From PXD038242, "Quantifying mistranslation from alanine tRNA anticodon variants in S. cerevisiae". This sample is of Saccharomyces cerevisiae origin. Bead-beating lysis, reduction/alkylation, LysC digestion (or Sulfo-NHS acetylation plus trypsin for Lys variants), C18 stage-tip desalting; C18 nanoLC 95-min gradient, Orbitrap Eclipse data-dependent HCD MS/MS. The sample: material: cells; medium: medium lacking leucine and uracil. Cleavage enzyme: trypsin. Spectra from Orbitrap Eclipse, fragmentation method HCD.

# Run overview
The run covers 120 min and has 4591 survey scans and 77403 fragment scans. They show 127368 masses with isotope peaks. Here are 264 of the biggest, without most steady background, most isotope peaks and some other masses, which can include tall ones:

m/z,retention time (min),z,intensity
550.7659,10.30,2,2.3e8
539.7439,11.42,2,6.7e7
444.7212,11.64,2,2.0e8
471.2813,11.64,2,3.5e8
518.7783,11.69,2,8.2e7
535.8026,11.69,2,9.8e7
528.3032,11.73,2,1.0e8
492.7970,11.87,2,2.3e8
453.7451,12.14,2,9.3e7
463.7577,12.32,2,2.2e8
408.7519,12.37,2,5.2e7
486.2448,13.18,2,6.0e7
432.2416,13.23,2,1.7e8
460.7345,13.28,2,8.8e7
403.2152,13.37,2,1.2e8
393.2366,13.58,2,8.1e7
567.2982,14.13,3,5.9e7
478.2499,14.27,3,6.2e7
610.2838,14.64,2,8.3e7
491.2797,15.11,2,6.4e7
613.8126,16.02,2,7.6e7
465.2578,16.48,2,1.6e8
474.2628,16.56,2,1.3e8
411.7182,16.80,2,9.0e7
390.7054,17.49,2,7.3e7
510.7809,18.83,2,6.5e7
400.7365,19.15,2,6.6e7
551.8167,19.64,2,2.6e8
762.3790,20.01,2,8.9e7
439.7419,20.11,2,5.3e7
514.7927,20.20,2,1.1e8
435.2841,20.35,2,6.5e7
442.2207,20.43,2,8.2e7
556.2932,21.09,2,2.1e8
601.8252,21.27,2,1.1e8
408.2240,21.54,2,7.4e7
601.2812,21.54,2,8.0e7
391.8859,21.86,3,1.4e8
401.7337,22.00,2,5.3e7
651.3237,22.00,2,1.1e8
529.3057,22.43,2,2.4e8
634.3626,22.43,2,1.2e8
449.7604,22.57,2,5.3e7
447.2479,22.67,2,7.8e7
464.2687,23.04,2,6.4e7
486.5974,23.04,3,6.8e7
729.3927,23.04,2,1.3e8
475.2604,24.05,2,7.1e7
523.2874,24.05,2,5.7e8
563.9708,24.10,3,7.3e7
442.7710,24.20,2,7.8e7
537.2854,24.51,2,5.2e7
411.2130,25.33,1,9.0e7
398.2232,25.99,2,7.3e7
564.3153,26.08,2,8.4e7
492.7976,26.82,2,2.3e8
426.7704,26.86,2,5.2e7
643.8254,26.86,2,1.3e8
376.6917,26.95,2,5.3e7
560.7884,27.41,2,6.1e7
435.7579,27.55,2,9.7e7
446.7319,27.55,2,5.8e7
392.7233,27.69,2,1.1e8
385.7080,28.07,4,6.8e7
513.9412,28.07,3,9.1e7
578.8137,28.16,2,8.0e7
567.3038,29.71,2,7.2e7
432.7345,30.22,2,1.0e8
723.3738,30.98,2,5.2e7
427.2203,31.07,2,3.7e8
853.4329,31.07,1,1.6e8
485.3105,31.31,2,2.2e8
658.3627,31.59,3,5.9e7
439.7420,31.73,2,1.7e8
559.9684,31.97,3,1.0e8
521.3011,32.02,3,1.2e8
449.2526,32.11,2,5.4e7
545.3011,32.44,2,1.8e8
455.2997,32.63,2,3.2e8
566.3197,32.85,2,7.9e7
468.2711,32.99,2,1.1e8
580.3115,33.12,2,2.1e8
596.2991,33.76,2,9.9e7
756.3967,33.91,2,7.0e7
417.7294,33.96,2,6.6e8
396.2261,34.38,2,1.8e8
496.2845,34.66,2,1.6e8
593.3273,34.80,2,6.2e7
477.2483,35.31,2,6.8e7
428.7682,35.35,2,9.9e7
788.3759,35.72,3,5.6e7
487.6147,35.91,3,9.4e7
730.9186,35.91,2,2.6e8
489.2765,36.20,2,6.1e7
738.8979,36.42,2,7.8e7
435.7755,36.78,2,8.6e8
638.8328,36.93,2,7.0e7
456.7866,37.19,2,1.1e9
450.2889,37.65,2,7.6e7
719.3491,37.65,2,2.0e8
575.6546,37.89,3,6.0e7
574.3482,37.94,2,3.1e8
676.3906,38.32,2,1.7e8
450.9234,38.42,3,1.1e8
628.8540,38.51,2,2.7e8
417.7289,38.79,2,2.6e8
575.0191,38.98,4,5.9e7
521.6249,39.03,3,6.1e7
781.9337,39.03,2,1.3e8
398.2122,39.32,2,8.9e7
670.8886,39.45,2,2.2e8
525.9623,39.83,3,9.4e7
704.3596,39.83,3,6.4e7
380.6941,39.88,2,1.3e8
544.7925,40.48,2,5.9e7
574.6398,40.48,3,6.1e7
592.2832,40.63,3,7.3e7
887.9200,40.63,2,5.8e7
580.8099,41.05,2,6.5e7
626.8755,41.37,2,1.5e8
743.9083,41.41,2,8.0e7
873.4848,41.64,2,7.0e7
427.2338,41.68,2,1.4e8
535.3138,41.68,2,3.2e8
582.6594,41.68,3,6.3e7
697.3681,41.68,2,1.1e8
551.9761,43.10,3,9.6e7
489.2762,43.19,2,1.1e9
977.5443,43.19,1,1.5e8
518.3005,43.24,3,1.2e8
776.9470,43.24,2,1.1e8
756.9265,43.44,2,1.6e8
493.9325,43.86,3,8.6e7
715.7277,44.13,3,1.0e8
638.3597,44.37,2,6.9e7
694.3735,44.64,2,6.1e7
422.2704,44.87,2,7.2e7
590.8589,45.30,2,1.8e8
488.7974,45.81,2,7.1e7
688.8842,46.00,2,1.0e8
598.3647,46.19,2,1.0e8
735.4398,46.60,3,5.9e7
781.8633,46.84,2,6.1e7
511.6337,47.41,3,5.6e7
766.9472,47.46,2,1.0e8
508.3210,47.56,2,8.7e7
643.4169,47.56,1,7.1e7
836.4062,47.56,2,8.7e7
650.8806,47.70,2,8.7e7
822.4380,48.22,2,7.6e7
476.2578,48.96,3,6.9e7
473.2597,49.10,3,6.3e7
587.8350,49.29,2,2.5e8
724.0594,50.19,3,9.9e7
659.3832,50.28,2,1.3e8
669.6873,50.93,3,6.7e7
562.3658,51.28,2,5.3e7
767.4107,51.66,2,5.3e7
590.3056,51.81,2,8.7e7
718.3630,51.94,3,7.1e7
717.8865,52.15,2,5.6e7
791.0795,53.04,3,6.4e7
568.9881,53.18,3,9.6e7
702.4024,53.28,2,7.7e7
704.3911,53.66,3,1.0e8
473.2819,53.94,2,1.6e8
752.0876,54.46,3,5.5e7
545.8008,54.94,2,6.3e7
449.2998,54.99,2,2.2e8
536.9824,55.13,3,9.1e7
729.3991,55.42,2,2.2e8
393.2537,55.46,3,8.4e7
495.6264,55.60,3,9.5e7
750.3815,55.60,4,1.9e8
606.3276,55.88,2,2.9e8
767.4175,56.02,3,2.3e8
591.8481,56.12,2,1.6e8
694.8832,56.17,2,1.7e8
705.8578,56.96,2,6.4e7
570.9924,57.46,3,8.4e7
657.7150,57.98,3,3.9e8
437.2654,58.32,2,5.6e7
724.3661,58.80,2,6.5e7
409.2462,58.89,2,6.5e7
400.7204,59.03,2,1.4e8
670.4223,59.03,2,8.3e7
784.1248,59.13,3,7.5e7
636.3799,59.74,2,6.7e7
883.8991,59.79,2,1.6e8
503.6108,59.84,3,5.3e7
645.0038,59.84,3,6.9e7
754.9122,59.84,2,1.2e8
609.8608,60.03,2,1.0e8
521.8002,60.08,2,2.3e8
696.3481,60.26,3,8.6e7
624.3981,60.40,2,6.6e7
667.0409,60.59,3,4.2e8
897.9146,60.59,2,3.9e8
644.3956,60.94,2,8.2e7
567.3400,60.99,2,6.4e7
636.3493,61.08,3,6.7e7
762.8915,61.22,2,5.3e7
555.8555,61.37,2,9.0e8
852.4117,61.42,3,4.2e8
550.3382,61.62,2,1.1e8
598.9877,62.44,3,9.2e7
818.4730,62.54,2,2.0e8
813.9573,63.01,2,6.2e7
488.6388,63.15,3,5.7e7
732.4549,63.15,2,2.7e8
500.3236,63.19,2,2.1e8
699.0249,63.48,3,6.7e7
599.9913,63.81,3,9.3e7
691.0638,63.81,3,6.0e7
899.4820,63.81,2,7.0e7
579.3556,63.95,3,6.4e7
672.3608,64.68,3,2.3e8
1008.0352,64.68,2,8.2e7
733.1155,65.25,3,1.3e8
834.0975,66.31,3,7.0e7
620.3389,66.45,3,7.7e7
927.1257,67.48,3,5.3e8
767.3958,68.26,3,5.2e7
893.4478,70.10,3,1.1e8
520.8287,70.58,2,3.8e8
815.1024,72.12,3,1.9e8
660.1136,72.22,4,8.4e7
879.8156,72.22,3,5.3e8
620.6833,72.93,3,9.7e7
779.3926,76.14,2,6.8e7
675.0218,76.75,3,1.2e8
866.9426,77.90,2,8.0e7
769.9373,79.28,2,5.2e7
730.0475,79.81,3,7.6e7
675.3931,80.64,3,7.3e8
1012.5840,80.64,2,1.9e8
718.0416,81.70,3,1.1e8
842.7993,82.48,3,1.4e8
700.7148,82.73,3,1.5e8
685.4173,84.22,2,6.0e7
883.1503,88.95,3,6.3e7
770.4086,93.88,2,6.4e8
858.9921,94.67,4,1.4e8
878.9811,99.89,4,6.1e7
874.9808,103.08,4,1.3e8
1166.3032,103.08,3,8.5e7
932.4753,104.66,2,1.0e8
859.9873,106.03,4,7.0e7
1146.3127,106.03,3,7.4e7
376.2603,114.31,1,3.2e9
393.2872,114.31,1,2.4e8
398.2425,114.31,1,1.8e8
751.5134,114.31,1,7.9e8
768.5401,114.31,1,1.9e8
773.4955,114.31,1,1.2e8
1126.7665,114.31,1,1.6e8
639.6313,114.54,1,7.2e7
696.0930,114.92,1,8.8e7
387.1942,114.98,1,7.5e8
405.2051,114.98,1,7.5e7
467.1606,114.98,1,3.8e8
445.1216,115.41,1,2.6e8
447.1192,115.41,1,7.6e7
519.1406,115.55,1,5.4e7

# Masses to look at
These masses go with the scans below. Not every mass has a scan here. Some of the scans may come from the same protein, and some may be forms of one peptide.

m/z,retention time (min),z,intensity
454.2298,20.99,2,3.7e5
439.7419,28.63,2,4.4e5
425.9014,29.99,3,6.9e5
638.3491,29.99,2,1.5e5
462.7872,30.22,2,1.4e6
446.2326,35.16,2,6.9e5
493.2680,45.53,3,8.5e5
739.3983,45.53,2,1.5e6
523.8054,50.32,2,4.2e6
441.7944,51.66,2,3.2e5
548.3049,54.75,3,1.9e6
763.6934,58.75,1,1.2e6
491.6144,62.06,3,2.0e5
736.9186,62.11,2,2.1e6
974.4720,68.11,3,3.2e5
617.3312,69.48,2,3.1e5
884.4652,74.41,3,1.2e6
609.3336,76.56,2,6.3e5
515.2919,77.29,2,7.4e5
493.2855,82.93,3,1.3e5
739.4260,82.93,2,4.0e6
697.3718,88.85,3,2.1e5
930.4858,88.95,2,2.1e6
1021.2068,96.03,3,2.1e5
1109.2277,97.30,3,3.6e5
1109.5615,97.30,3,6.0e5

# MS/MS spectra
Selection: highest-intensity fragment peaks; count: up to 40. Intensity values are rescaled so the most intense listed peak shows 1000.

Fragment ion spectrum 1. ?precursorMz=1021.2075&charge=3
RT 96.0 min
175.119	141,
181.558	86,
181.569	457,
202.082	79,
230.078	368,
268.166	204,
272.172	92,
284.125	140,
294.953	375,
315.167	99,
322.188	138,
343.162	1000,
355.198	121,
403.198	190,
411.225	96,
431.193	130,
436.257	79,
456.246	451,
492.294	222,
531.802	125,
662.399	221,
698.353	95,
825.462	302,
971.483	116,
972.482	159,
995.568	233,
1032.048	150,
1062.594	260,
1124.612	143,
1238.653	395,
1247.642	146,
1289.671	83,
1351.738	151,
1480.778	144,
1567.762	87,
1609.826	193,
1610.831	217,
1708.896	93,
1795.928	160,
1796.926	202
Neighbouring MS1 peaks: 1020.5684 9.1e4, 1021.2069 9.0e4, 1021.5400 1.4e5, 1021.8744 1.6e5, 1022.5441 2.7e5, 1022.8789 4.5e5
Best match: not identified

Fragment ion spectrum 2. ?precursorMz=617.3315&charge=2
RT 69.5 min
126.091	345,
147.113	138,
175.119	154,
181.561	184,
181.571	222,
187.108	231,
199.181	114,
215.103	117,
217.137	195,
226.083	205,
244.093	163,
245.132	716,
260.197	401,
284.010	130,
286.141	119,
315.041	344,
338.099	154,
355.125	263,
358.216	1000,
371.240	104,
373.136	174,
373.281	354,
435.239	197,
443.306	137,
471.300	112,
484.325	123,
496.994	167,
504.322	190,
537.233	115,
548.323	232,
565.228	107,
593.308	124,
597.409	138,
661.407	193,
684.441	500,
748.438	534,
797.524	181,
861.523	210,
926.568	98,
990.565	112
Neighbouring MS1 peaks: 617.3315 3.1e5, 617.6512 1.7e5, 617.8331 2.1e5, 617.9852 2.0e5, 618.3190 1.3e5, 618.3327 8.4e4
Best match: ENELSLLLM[+15.9949]R (confidence 0.99)
From: ATP-dependent bile acid permease (YBT1, P32386)
Explained peaks: 748.438 y6 | 684.441 y6-CH4SO | 355.125 b3-H2O | 548.323 y4 | 861.523 y7 | 226.083 b2-H2O | 435.239 y3 | 661.407 y5 | 797.524 y7-CH4SO | 373.136 b3 | 244.093 b2 | 175.119 y1 | 597.409 y5-CH4SO | 484.325 y4-CH4SO | 990.565 y8 | 371.240 y3-CH4SO | 926.568 y8-CH4SO

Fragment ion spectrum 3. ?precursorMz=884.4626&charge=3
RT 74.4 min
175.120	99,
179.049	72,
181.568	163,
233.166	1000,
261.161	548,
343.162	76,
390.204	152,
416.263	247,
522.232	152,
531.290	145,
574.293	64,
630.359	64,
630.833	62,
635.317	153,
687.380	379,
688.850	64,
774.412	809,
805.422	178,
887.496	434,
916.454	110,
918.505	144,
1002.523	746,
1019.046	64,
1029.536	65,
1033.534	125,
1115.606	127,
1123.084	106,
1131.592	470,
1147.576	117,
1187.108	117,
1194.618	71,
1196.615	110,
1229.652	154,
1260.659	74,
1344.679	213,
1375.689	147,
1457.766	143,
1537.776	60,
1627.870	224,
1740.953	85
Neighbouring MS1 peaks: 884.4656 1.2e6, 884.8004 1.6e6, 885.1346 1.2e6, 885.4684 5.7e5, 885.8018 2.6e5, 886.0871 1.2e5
Best match: FLEPETGHIK[+42.0106]IDNIDISGVDLQR (confidence 0.99)
From: ATP-dependent bile acid permease (YBT1, P32386)
Explained peaks: 233.166 a2 | 774.412 y7 | 1002.523 y9 | 261.161 b2 | 1131.592 y20++ | 887.496 y8 | 687.380 y6 | 416.263 y3 | 1627.870 y14 | 1344.679 y12 | 1229.652 y11 | 635.317 PETGHI internal | 522.232 PETGH internal | 390.204 b3 | 531.290 y4 | 1457.766 y13 | 1115.606 y10 | 1187.108 y21-H2O++ | 1123.084 y20-NH3++ | 175.120 y1 | 1740.953 y15 | 343.162 IDN internal | 1194.618 b10 | 630.359 y5

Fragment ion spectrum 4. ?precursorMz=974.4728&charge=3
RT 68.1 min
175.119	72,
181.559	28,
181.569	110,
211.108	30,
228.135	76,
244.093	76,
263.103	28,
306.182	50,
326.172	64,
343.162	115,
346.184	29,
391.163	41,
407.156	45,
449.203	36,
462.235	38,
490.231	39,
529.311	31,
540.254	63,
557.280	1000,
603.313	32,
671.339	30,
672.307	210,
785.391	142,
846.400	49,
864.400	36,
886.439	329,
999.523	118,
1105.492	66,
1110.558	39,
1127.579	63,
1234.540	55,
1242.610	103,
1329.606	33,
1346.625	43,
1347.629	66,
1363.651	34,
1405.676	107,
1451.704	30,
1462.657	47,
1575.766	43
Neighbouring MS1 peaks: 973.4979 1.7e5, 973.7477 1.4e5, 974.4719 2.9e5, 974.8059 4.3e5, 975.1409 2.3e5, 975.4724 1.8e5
Best match: VQDFLNENDTK[+42.0106]K[+42.0106]YDQLTIDPNGNR (confidence 0.90)
From: ATP-dependent bile acid permease (YBT1, P32386)
Explained peaks: 557.280 y5 | 886.439 y8 | 672.307 y6 | 785.391 y7 | 999.523 y9 | 343.162 b3 | 1405.676 y12 | 1242.610 y11 | 228.135 b2 | 244.093 QD internal | 175.119 y1 | 1347.629 y22++ | 326.172 IDP internal | 1127.579 y10 | 540.254 y5-NH3 | 846.400 b7 | 407.156 YDQ internal | 1346.625 b11 | 1575.766 y13 | 391.163 QDF internal | 490.231 b4 | 1110.558 y10-NH3 | 462.235 a4 | 449.203 K[+42.0106]YD internal | 1329.606 b11-NH3 | 603.313 b5 | 211.108 b2-NH3 | 346.184 y3 | 263.103 DF internal

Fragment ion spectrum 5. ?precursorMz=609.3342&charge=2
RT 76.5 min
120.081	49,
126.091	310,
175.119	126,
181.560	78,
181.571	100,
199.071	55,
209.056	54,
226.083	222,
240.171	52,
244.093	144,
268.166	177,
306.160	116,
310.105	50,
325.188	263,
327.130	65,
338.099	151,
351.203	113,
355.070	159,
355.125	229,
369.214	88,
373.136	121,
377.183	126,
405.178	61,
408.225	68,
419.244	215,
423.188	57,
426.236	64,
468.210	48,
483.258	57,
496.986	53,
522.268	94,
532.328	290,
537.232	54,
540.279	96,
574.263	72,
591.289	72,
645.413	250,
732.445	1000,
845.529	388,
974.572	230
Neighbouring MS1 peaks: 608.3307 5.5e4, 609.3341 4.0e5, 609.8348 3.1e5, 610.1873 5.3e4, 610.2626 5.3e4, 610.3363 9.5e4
Compared with scan 2, this peptide measures about 15.99 Da lighter. Recurring here: scan 2's b2, b3 and y1. Moved by the same mass: scan 2's y3 to 419.244, y4 to 532.328, y5 to 645.413, y6 to 732.445, y7 to 845.529.
Best match: ENELSLLLMR (confidence 0.99)
From: ATP-dependent bile acid permease (YBT1, P32386)
Explained peaks: 732.445 y6 | 845.529 y7 | 532.328 y4 | 645.413 y5 | 974.572 y8 | 355.125 b3-H2O | 226.083 b2-H2O | 419.244 y3 | 244.093 b2 | 175.119 y1 | 373.136 b3 | 306.160 y2 | 468.210 b4-H2O

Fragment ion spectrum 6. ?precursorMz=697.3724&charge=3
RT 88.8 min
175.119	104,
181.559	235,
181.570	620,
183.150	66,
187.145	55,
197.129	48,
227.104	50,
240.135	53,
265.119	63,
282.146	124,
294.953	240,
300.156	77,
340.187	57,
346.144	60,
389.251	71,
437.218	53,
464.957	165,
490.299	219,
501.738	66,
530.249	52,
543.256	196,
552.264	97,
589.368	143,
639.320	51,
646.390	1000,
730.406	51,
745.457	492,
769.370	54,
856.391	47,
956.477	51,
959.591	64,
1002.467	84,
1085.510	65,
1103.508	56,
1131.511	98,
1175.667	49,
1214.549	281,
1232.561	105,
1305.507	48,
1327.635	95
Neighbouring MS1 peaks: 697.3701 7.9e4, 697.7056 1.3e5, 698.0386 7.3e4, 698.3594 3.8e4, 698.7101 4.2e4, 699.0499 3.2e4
Best match: [+42.0106]-SPIYQHFSETLVGVTTIR (confidence 0.80)
From: ATP-dependent bile acid permease (YBT1, P32386), if the peptide is right
Explained peaks: 646.390 y6 | 745.457 y7 | 1214.549 b10-H2O | 490.299 y4 | 589.368 y5 | 1232.561 b10 | 175.119 y1 | 1131.511 b9 | 1327.635 b11-H2O | 1002.467 b8 | 389.251 y3 | 501.738 b8++ | 959.591 y9 | 340.187 b3 | 730.406 y13++ | 227.104 b2 | 1175.667 y11

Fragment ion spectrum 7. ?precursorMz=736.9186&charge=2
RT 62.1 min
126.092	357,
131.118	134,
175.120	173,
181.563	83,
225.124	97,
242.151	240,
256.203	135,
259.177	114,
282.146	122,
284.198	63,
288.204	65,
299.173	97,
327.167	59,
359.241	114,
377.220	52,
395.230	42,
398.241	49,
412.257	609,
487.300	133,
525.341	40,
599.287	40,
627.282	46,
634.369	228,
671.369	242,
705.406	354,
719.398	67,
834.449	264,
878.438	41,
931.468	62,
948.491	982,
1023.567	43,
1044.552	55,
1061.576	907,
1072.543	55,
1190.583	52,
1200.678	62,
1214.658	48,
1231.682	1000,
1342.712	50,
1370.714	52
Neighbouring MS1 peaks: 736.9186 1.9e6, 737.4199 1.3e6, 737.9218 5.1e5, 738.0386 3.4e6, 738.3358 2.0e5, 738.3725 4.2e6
Best match: IQK[+42.0106]LNEAFQAIR (confidence 0.99)
From: ATP-dependent bile acid permease (YBT1, P32386)
Explained peaks: 1231.682 y10 | 948.491 y8 | 1061.576 y9 | 412.257 b3 | 126.092 immonium K(ac)-NH3 | 705.406 y6 | 834.449 y7 | 671.369 y11-H2O++ | 242.151 b2 | 634.369 y5 | 175.120 y1 | 256.203 K[+42.0106]L-CO internal | 487.300 y4 | 359.241 y3 | 225.124 b2-NH3 | 299.173 QK[+42.0106] internal | 288.204 y2 | 284.198 K[+42.0106]L internal | 931.468 y8-NH3 | 1044.552 y9-NH3 | 1342.712 y11-NH3 | 398.241 K[+42.0106]LN internal | 1214.658 y10-NH3 | 395.230 b3-NH3 | 525.341 b4

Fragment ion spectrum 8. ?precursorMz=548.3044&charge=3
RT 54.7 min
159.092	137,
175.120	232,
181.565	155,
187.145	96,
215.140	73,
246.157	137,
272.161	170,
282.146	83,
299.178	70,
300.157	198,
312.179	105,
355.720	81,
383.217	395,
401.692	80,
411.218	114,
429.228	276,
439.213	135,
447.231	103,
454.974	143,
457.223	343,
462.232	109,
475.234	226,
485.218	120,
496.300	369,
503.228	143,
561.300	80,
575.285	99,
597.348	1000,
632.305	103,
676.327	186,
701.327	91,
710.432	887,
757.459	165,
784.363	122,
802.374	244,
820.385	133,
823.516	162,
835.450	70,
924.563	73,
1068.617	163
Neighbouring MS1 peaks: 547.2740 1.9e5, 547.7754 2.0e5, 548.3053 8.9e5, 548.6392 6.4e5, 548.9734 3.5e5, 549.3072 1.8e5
Best match: [+42.0106]-KEFQGSTILTIAHR (confidence 0.50); else K[+42.0106]EFQGSTILTIAHR (confidence 0.45)
From: ATP-dependent bile acid permease (YBT1, P32386)
Explained peaks (top candidate): 597.348 y5 | 710.432 y6 | 383.217 y3 | 496.300 y4 | 802.374 b7-H2O | 175.120 y1 | 300.157 b2 | 272.161 a2 | 1068.617 y10 | 823.516 y7 | 820.385 b7 | 312.179 y2 | 632.305 b5 | 575.285 b4 | 187.145 TI-CO internal | 701.327 b6-H2O | 282.146 b2-H2O | 355.720 y6++ | 401.692 b7-H2O++ | 924.563 y8 | 215.140 TI internal | 299.178 y5++

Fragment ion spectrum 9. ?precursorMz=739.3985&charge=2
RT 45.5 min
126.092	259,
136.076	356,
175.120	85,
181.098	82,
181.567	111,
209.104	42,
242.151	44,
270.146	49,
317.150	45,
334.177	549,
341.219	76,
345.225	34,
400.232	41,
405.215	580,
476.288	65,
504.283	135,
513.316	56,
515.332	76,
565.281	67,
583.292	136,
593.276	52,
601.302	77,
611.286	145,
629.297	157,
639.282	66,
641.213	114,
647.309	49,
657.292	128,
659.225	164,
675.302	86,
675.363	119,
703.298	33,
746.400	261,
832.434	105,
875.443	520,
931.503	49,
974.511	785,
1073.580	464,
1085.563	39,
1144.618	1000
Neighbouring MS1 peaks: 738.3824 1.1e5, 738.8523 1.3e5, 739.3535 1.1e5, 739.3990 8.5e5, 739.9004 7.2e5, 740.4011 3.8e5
Best match: YK[+42.0106]AVVEAC[+57.0215]GLK[+42.0106]R (confidence 0.90)
From: ATP-dependent bile acid permease (YBT1, P32386)
Explained peaks: 1144.618 y10 | 974.511 y8 | 405.215 b3 | 334.177 b2 | 875.443 y7 | 1073.580 y9 | 136.076 immonium Y | 746.400 y6 | 126.092 immonium K(ac)-NH3 | 504.283 b4 | 675.363 y5 | 175.120 y1 | 515.332 y4 | 341.219 K[+42.0106]AV internal | 476.288 a4 | 317.150 b2-NH3 | 242.151 K[+42.0106]A internal | 345.225 y2

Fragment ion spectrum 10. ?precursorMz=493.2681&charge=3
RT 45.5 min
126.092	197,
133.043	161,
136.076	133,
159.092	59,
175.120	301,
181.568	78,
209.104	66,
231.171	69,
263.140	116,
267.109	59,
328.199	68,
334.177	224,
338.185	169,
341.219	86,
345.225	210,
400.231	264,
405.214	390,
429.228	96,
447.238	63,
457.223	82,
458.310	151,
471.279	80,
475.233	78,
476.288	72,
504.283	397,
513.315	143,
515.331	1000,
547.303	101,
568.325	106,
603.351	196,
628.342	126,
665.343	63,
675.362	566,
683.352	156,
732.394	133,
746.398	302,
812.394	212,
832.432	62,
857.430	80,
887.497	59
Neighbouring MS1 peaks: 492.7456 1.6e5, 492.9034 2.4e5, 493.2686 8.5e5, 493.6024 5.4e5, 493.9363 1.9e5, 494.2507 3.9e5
Same neutral mass as scan 9, at another charge and at about the same time. Shared peaks include scan 9's b2, b3, b4, y1, y2, y4, y5 and y6.
Best match: YK[+42.0106]AVVEAC[+57.0215]GLK[+42.0106]R (confidence 0.80); else [+42.0106]-YKAVVEAC[+57.0215]GLK[+42.0106]R (confidence 0.05)
From: ATP-dependent bile acid permease (YBT1, P32386)
Explained peaks (top candidate): 515.331 y4 | 675.362 y5 | 504.283 b4 | 405.214 b3 | 746.398 y6 | 175.120 y1 | 334.177 b2 | 345.225 y2 | 126.092 immonium K(ac)-NH3 | 603.351 b5 | 338.185 y5++ | 133.043 immonium C(cam) | 458.310 y3 | 136.076 immonium Y | 732.394 b6 | 341.219 K[+42.0106]AV internal | 857.430 y7-H2O | 476.288 a4 | 328.199 y2-NH3

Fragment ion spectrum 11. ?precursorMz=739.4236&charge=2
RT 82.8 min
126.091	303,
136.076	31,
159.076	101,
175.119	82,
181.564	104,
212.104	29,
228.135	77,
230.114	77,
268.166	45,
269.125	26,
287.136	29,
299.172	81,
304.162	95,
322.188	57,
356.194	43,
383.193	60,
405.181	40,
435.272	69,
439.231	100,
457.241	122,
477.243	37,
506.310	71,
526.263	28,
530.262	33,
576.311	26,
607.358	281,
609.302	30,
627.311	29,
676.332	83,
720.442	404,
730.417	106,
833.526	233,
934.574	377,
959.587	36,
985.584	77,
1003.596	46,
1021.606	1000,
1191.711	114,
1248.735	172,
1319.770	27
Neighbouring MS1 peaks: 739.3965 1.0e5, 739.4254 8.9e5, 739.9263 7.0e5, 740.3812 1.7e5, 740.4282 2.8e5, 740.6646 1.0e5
Best match: TGAGK[+42.0106]STIITALFR (confidence 0.99)
From: ATP-dependent bile acid permease (YBT1, P32386) (or a close relative)
Explained peaks: 1021.606 y9 | 720.442 y6 | 934.574 y8 | 126.091 immonium K(ac)-NH3 | 607.358 y5 | 833.526 y7 | 1248.735 y11 | 457.241 b5 | 1191.711 y10 | 730.417 prec-H2O++ | 159.076 b2 | 439.231 b5-H2O | 175.119 y1 | 299.172 AGK[+42.0106] internal | 228.135 GK[+42.0106] internal | 230.114 b3 | 506.310 y4 | 435.272 y3 | 322.188 y2 | 1003.596 y9-H2O | 356.194 GAGK[+42.0106] internal | 212.104 b3-H2O | 627.311 b7-H2O | 287.136 b4 | 526.263 b6-H2O | 1319.770 y12 | 269.125 b4-H2O

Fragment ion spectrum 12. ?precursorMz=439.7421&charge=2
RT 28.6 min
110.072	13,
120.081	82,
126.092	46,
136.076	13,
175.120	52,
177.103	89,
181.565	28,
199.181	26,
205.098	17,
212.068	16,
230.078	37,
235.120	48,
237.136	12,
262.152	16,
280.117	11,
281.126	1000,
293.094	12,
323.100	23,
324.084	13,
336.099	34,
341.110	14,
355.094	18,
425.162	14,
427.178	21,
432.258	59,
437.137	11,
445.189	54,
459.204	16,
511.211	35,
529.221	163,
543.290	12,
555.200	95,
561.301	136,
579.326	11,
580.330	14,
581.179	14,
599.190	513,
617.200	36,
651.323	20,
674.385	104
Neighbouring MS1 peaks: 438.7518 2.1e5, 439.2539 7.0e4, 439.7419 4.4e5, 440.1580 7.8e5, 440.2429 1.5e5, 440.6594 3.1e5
Best match: GFIEK[+42.0106]SR (confidence 0.90)
From: ATP-dependent bile acid permease (YBT1, P32386)
Explained peaks: 561.301 y4 | 674.385 y5 | 177.103 a2 | 120.081 immonium F | 432.258 y3 | 175.120 y1 | 126.092 immonium K(ac)-NH3 | 205.098 b2 | 262.152 y2 | 543.290 y4-H2O

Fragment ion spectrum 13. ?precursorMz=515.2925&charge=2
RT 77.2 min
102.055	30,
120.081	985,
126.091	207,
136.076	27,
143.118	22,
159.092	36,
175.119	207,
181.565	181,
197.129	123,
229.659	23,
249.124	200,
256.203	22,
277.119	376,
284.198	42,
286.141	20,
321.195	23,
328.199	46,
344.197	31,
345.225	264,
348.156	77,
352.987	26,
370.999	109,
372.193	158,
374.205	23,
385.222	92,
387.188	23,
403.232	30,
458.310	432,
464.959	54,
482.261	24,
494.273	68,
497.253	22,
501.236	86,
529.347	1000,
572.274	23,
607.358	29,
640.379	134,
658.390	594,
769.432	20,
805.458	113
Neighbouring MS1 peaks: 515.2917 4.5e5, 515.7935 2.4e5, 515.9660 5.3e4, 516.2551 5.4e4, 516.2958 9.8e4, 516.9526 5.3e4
Best match: [-17.0265]-QIFEALK[+42.0106]R (confidence 0.99)
From: ATP-dependent bile acid permease (YBT1, P32386)
Explained peaks: 529.347 y4 | 120.081 immonium F | 658.390 y5 | 458.310 y3 | 277.119 FE internal | 345.225 y2 | 175.119 y1 | 126.091 immonium K(ac)-NH3 | 249.124 FE-CO internal | 372.193 b3 | 640.379 y5-H2O | 197.129 a2 | 805.458 y6 | 501.236 b4 | 348.156 FEA internal | 328.199 y2-NH3 | 284.198 LK[+42.0106] internal | 344.197 a3 | 102.055 immonium E | 403.232 y6++ | 572.274 b5 | 256.203 LK[+42.0106]-CO internal | 143.118 immonium K(ac)

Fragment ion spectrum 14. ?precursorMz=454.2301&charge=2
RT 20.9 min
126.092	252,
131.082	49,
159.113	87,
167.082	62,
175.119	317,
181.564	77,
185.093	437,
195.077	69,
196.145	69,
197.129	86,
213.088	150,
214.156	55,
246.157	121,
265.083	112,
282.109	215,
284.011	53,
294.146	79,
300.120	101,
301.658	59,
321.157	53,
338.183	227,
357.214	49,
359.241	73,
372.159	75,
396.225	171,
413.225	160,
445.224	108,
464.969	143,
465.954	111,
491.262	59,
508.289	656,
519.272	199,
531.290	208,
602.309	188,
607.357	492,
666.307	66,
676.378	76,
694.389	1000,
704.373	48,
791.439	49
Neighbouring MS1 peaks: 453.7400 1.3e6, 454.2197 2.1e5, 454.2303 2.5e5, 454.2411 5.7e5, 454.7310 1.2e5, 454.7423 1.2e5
Best match: QLM[+15.9949]C[+57.0215]LAR (confidence 0.99)
From: ATP-dependent bile acid permease (YBT1, P32386)
Explained peaks: 175.119 y1 | 519.272 y4 | 602.309 y5-CH4SO | 246.157 y2 | 445.224 prec-H2O++ | 372.159 b3-NH3 | 359.241 y3 | 666.307 y5 | 214.156 a2

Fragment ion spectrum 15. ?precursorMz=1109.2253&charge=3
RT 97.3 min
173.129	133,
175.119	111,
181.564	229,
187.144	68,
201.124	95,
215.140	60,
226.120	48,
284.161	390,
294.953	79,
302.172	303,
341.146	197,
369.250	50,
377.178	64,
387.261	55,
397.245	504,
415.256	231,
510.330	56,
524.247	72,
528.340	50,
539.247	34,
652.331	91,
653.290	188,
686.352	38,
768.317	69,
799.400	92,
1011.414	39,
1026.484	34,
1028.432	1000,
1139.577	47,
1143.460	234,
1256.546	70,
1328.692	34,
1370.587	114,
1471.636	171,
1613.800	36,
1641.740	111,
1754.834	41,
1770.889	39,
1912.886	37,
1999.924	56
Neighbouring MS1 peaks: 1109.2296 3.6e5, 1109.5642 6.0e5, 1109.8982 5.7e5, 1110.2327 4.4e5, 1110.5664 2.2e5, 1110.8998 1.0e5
Best match: SITIIPQDPTLFSGTIK[+42.0106]TNLDPYDEFSDR (confidence 0.99)
From: ATP-dependent bile acid permease (YBT1, P32386)
Explained peaks: 1028.432 y8 | 397.245 b4-H2O | 284.161 b3-H2O | 302.172 b3 | 1143.460 y9 | 415.256 b4 | 341.146 PQD internal | 653.290 y5 | 1471.636 y12 | 173.129 a2 | 1370.587 y11 | 175.119 y1 | 1641.740 y13 | 201.124 b2 | 652.331 PQDPTL internal | 524.247 y4 | 1256.546 y10 | 768.317 y6 | 187.144 IT-CO internal | 377.178 y3 | 215.140 IT internal | 1999.924 y17 | 510.330 b5-H2O | 387.261 a4 | 528.340 b5 | 226.120 PQ internal | 1754.834 y14 | 1011.414 y8-NH3 | 1912.886 y16 | 539.247 PQDPT internal

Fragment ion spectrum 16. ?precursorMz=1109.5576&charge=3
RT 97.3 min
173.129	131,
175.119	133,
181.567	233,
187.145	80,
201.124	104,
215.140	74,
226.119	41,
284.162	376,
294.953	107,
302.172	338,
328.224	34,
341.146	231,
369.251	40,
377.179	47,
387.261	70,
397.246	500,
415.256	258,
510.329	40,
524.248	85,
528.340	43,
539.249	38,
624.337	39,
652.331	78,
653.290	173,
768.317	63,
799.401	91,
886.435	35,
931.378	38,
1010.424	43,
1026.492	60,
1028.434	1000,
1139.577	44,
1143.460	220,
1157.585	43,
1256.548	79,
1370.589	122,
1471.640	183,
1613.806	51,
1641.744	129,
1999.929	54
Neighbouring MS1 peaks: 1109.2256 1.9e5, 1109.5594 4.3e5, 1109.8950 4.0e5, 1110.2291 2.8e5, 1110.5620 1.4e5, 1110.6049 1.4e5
Best match: SITIIPQDPTLFSGTIK[+42.0106]TNLDPYDEFSDR selected as M+1 (confidence 0.95)
From: ATP-dependent bile acid permease (YBT1, P32386)
Explained peaks: 1028.434 y8 | 397.246 b4-H2O | 284.162 b3-H2O | 302.172 b3 | 415.256 b4 | 341.146 PQD internal | 1143.460 y9 | 1471.640 y12 | 653.290 y5 | 175.119 y1 | 173.129 a2 | 1641.744 y13 | 1370.589 y11 | 201.124 b2 | 524.248 y4 | 187.145 IT-CO internal | 1256.548 y10 | 652.331 PQDPTL internal | 215.140 IT internal | 387.261 a4 | 768.317 y6 | 1999.929 y17 | 377.179 y3 | 1010.424 y8-H2O | 528.340 b5 | 226.119 PQ internal | 510.329 b5-H2O | 539.249 PQDPT internal | 931.378 y7 | 328.224 ITI internal

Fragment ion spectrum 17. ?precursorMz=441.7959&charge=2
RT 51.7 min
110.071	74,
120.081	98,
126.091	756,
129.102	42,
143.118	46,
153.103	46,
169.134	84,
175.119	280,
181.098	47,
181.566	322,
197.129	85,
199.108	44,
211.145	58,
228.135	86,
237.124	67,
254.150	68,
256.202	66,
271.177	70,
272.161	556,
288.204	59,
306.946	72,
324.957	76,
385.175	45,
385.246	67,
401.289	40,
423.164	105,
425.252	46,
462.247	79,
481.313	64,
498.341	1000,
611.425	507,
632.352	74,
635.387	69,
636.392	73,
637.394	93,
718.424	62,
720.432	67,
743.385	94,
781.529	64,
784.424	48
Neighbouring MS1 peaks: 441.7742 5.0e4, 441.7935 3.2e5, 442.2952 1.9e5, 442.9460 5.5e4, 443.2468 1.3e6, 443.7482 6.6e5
Best match: TK[+42.0106]IPILR (confidence 0.95)
From: Maintenance of telomere capping protein 5 (MTC5, Q03897)
Explained peaks: 498.341 y4 | 126.091 immonium K(ac)-NH3 | 272.161 b2 | 611.425 y5 | 175.119 y1 | 271.177 y2-NH3 | 254.150 b2-H2O | 385.246 b3 | 481.313 y4-NH3 | 781.529 y6 | 288.204 y2 | 211.145 IP internal | 143.118 immonium K(ac) | 401.289 y3

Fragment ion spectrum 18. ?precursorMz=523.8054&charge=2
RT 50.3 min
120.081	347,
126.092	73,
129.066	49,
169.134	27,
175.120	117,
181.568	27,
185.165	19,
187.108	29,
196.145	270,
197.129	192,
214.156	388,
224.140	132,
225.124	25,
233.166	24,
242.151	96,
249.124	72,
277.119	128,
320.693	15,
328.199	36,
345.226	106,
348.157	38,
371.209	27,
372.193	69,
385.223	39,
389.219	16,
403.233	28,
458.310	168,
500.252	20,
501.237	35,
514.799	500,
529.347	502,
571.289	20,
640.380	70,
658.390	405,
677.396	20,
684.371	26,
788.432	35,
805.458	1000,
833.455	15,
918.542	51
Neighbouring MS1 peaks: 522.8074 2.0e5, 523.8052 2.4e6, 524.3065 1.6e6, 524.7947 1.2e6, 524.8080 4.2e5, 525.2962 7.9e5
Relative to scan 13, this peptide measures about 17.03 Da heavier. Recurring here: scan 13's y1, y2, y3, y4, y5, y6 and y6++. Moved by the same mass: that scan's b3 to 389.219.
Best match: QIFEALK[+42.0106]R (confidence 0.99)
From: ATP-dependent bile acid permease (YBT1, P32386)
Explained peaks: 805.458 y6 | 529.347 y4 | 514.799 prec-H2O++ | 658.390 y5 | 214.156 a2 | 120.081 immonium F | 458.310 y3 | 224.140 b2-H2O | 277.119 FE internal | 175.120 y1 | 345.226 y2 | 242.151 b2 | 126.092 immonium K(ac)-NH3 | 249.124 FE-CO internal | 640.380 y5-H2O | 372.193 b3-NH3 | 918.542 y7 | 348.157 FEA internal | 328.199 y2-NH3 | 788.432 y6-NH3 | 501.237 b4-NH3 | 403.233 y6++ | 371.209 b3-H2O | 684.371 b6-H2O | 225.124 b2-NH3 | 500.252 b4-H2O | 571.289 b5-H2O | 389.219 b3 | 320.693 y5-H2O++

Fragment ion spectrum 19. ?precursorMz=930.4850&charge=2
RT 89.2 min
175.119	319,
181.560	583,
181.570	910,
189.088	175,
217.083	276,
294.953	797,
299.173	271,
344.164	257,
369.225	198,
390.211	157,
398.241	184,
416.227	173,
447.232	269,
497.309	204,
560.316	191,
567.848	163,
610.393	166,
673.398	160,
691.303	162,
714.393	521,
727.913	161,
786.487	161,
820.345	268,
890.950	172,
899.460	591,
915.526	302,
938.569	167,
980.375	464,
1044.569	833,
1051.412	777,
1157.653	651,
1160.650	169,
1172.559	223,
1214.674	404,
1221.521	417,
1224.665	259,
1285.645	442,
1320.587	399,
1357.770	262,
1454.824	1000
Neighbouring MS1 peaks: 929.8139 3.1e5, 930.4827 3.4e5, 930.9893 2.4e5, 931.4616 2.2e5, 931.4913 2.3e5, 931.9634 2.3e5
Best match: QGLYIIDLDDPFTPPR (confidence 0.90)
From: Maintenance of telomere capping protein 5 (MTC5, Q03897)
Explained peaks: 714.393 y6 | 1285.645 y11 | 175.119 y1 | 299.173 b3 | 1172.559 y10 | 369.225 y3

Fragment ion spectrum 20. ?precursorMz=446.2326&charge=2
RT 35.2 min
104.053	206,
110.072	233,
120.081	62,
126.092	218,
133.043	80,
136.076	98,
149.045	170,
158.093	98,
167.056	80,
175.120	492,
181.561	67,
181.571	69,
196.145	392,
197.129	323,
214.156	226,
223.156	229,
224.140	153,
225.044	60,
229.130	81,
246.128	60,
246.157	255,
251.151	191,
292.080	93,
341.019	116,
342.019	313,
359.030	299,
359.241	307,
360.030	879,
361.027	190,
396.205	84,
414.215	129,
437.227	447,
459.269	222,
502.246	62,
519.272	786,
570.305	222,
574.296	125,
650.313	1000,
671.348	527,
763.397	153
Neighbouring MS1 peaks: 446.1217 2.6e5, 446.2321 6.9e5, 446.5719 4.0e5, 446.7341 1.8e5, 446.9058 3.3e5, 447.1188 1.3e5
Relative to scan 14, the neutral mass is about 16.00 Da lighter. The peaks in common include scan 14's y1, y2, y3 and y4. Shifted by that mass: scan 14's y5 to 650.313.
Best match: QLMC[+57.0215]LAR (confidence 0.99)
From: ATP-dependent bile acid permease (YBT1, P32386)
Explained peaks: 650.313 y5 | 519.272 y4 | 175.120 y1 | 437.227 prec-H2O++ | 359.241 y3 | 246.157 y2 | 214.156 a2 | 104.053 immonium M | 224.140 b2-H2O | 763.397 y6 | 158.093 y1-NH3 | 292.080 MC[+57.0215] internal | 229.130 y2-NH3 | 133.043 immonium C(cam) | 502.246 y4-NH3
Looks chimeric with: HIYVGPPDVNAR, charge 3, m/z 446.57; its peaks: 251.151 b2 | 414.215 b3 | 459.269 y4 | 570.305 b5 | 574.296 y5 | 671.348 y6

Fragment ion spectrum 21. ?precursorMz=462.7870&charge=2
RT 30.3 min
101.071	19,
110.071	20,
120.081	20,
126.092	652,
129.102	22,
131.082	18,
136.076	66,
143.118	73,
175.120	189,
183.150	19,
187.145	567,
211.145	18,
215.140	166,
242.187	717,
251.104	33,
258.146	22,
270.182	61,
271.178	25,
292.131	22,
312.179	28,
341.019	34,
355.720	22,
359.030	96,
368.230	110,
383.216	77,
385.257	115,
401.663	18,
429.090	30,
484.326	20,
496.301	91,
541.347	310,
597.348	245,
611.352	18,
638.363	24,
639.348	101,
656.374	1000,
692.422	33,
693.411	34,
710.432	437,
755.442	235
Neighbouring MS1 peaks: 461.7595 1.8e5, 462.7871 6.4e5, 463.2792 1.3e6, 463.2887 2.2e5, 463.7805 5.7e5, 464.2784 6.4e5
Best match: TILTIAHR (confidence 0.99)
From: ATP-dependent bile acid permease (YBT1, P32386) (or a close relative)
Explained peaks: 187.145 a2 | 710.432 y6 | 597.348 y5 | 175.120 y1 | 215.140 b2 | 496.301 y4 | 383.216 y3 | 693.411 y6-NH3 | 692.422 y6-H2O | 312.179 y2 | 355.720 y6++ | 110.071 immonium H

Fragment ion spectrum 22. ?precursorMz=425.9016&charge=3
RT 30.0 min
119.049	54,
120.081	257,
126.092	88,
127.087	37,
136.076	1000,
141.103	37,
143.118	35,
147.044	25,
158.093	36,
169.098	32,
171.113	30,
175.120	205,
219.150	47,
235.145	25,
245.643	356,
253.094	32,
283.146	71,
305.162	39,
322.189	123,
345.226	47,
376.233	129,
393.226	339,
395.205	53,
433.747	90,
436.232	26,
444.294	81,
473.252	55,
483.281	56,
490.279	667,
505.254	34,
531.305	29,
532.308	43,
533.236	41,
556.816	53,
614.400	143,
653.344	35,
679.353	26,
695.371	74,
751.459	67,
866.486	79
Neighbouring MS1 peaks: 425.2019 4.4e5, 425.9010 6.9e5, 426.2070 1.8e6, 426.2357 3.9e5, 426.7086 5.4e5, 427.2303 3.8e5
Best match: YFVDHK[+42.0106]VK[+42.0106]R (confidence 0.90)
From: ATP-dependent bile acid permease (YBT1, P32386)
Explained peaks: 136.076 immonium Y | 120.081 immonium F | 175.120 y1 | 614.400 y4 | 376.233 y5++ | 433.747 y6++ | 126.092 immonium K(ac)-NH3 | 444.294 y3 | 866.486 y6 | 283.146 a2 | 751.459 y5 | 483.281 y7++ | 556.816 y8++ | 345.226 y2 | 158.093 y1-NH3 | 143.118 immonium K(ac) | 253.094 DH internal

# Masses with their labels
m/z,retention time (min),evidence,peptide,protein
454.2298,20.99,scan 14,QLM[+15.9949]C[+57.0215]LAR,YBT1
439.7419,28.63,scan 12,GFIEK[+42.0106]SR,YBT1
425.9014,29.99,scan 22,YFVDHK[+42.0106]VK[+42.0106]R,YBT1
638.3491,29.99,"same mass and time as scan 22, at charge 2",YFVDHK[+42.0106]VK[+42.0106]R,YBT1
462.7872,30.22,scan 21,TILTIAHR,YBT1 (or a close relative)
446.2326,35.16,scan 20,QLMC[+57.0215]LAR,YBT1
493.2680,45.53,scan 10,YK[+42.0106]AVVEAC[+57.0215]GLK[+42.0106]R (site uncertain),YBT1
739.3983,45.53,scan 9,YK[+42.0106]AVVEAC[+57.0215]GLK[+42.0106]R,YBT1
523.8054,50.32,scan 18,QIFEALK[+42.0106]R,YBT1
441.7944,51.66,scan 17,TK[+42.0106]IPILR,MTC5
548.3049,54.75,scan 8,[+42.0106]-KEFQGSTILTIAHR (site uncertain),YBT1
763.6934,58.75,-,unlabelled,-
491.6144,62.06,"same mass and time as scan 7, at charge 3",IQK[+42.0106]LNEAFQAIR,YBT1
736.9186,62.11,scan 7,IQK[+42.0106]LNEAFQAIR,YBT1
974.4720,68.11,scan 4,VQDFLNENDTK[+42.0106]K[+42.0106]YDQLTIDPNGNR,YBT1
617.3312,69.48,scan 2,ENELSLLLM[+15.9949]R,YBT1
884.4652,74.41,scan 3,FLEPETGHIK[+42.0106]IDNIDISGVDLQR,YBT1
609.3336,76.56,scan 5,ENELSLLLMR,YBT1
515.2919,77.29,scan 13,[-17.0265]-QIFEALK[+42.0106]R,YBT1
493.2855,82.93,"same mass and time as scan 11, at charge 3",TGAGK[+42.0106]STIITALFR,YBT1 (or a close relative)
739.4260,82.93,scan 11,TGAGK[+42.0106]STIITALFR,YBT1 (or a close relative)
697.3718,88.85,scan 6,[+42.0106]-SPIYQHFSETLVGVTTIR (uncertain),"YBT1, if the peptide is right"
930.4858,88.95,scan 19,QGLYIIDLDDPFTPPR,MTC5
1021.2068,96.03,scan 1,unlabelled,-
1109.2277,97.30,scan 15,SITIIPQDPTLFSGTIK[+42.0106]TNLDPYDEFSDR,YBT1
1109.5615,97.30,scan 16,SITIIPQDPTLFSGTIK[+42.0106]TNLDPYDEFSDR selected as M+1,YBT1

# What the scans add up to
- Scans 2, 3, 4, 5, 7, 8, 9, 10, 11, 12, 13, 14, 15, 16, 18, 20, 21 and 22: 13 peptides of ATP-dependent bile acid permease (YBT1, P32386). These scans cover residues 132-138, 330-338, 557-568, 588-597, 670-693, 804-815, 1417-1453, 1457-1493, 1545-1551 and 1583-1596 of its 1661 residues. 2 of the peptides could also come from a close relative. Scan 6 may belong here too.
- Scans 17 and 19: 2 peptides of Maintenance of telomere capping protein 5 (MTC5, Q03897). These scans cover residues 45-60 and 742-748 of its 1148 residues.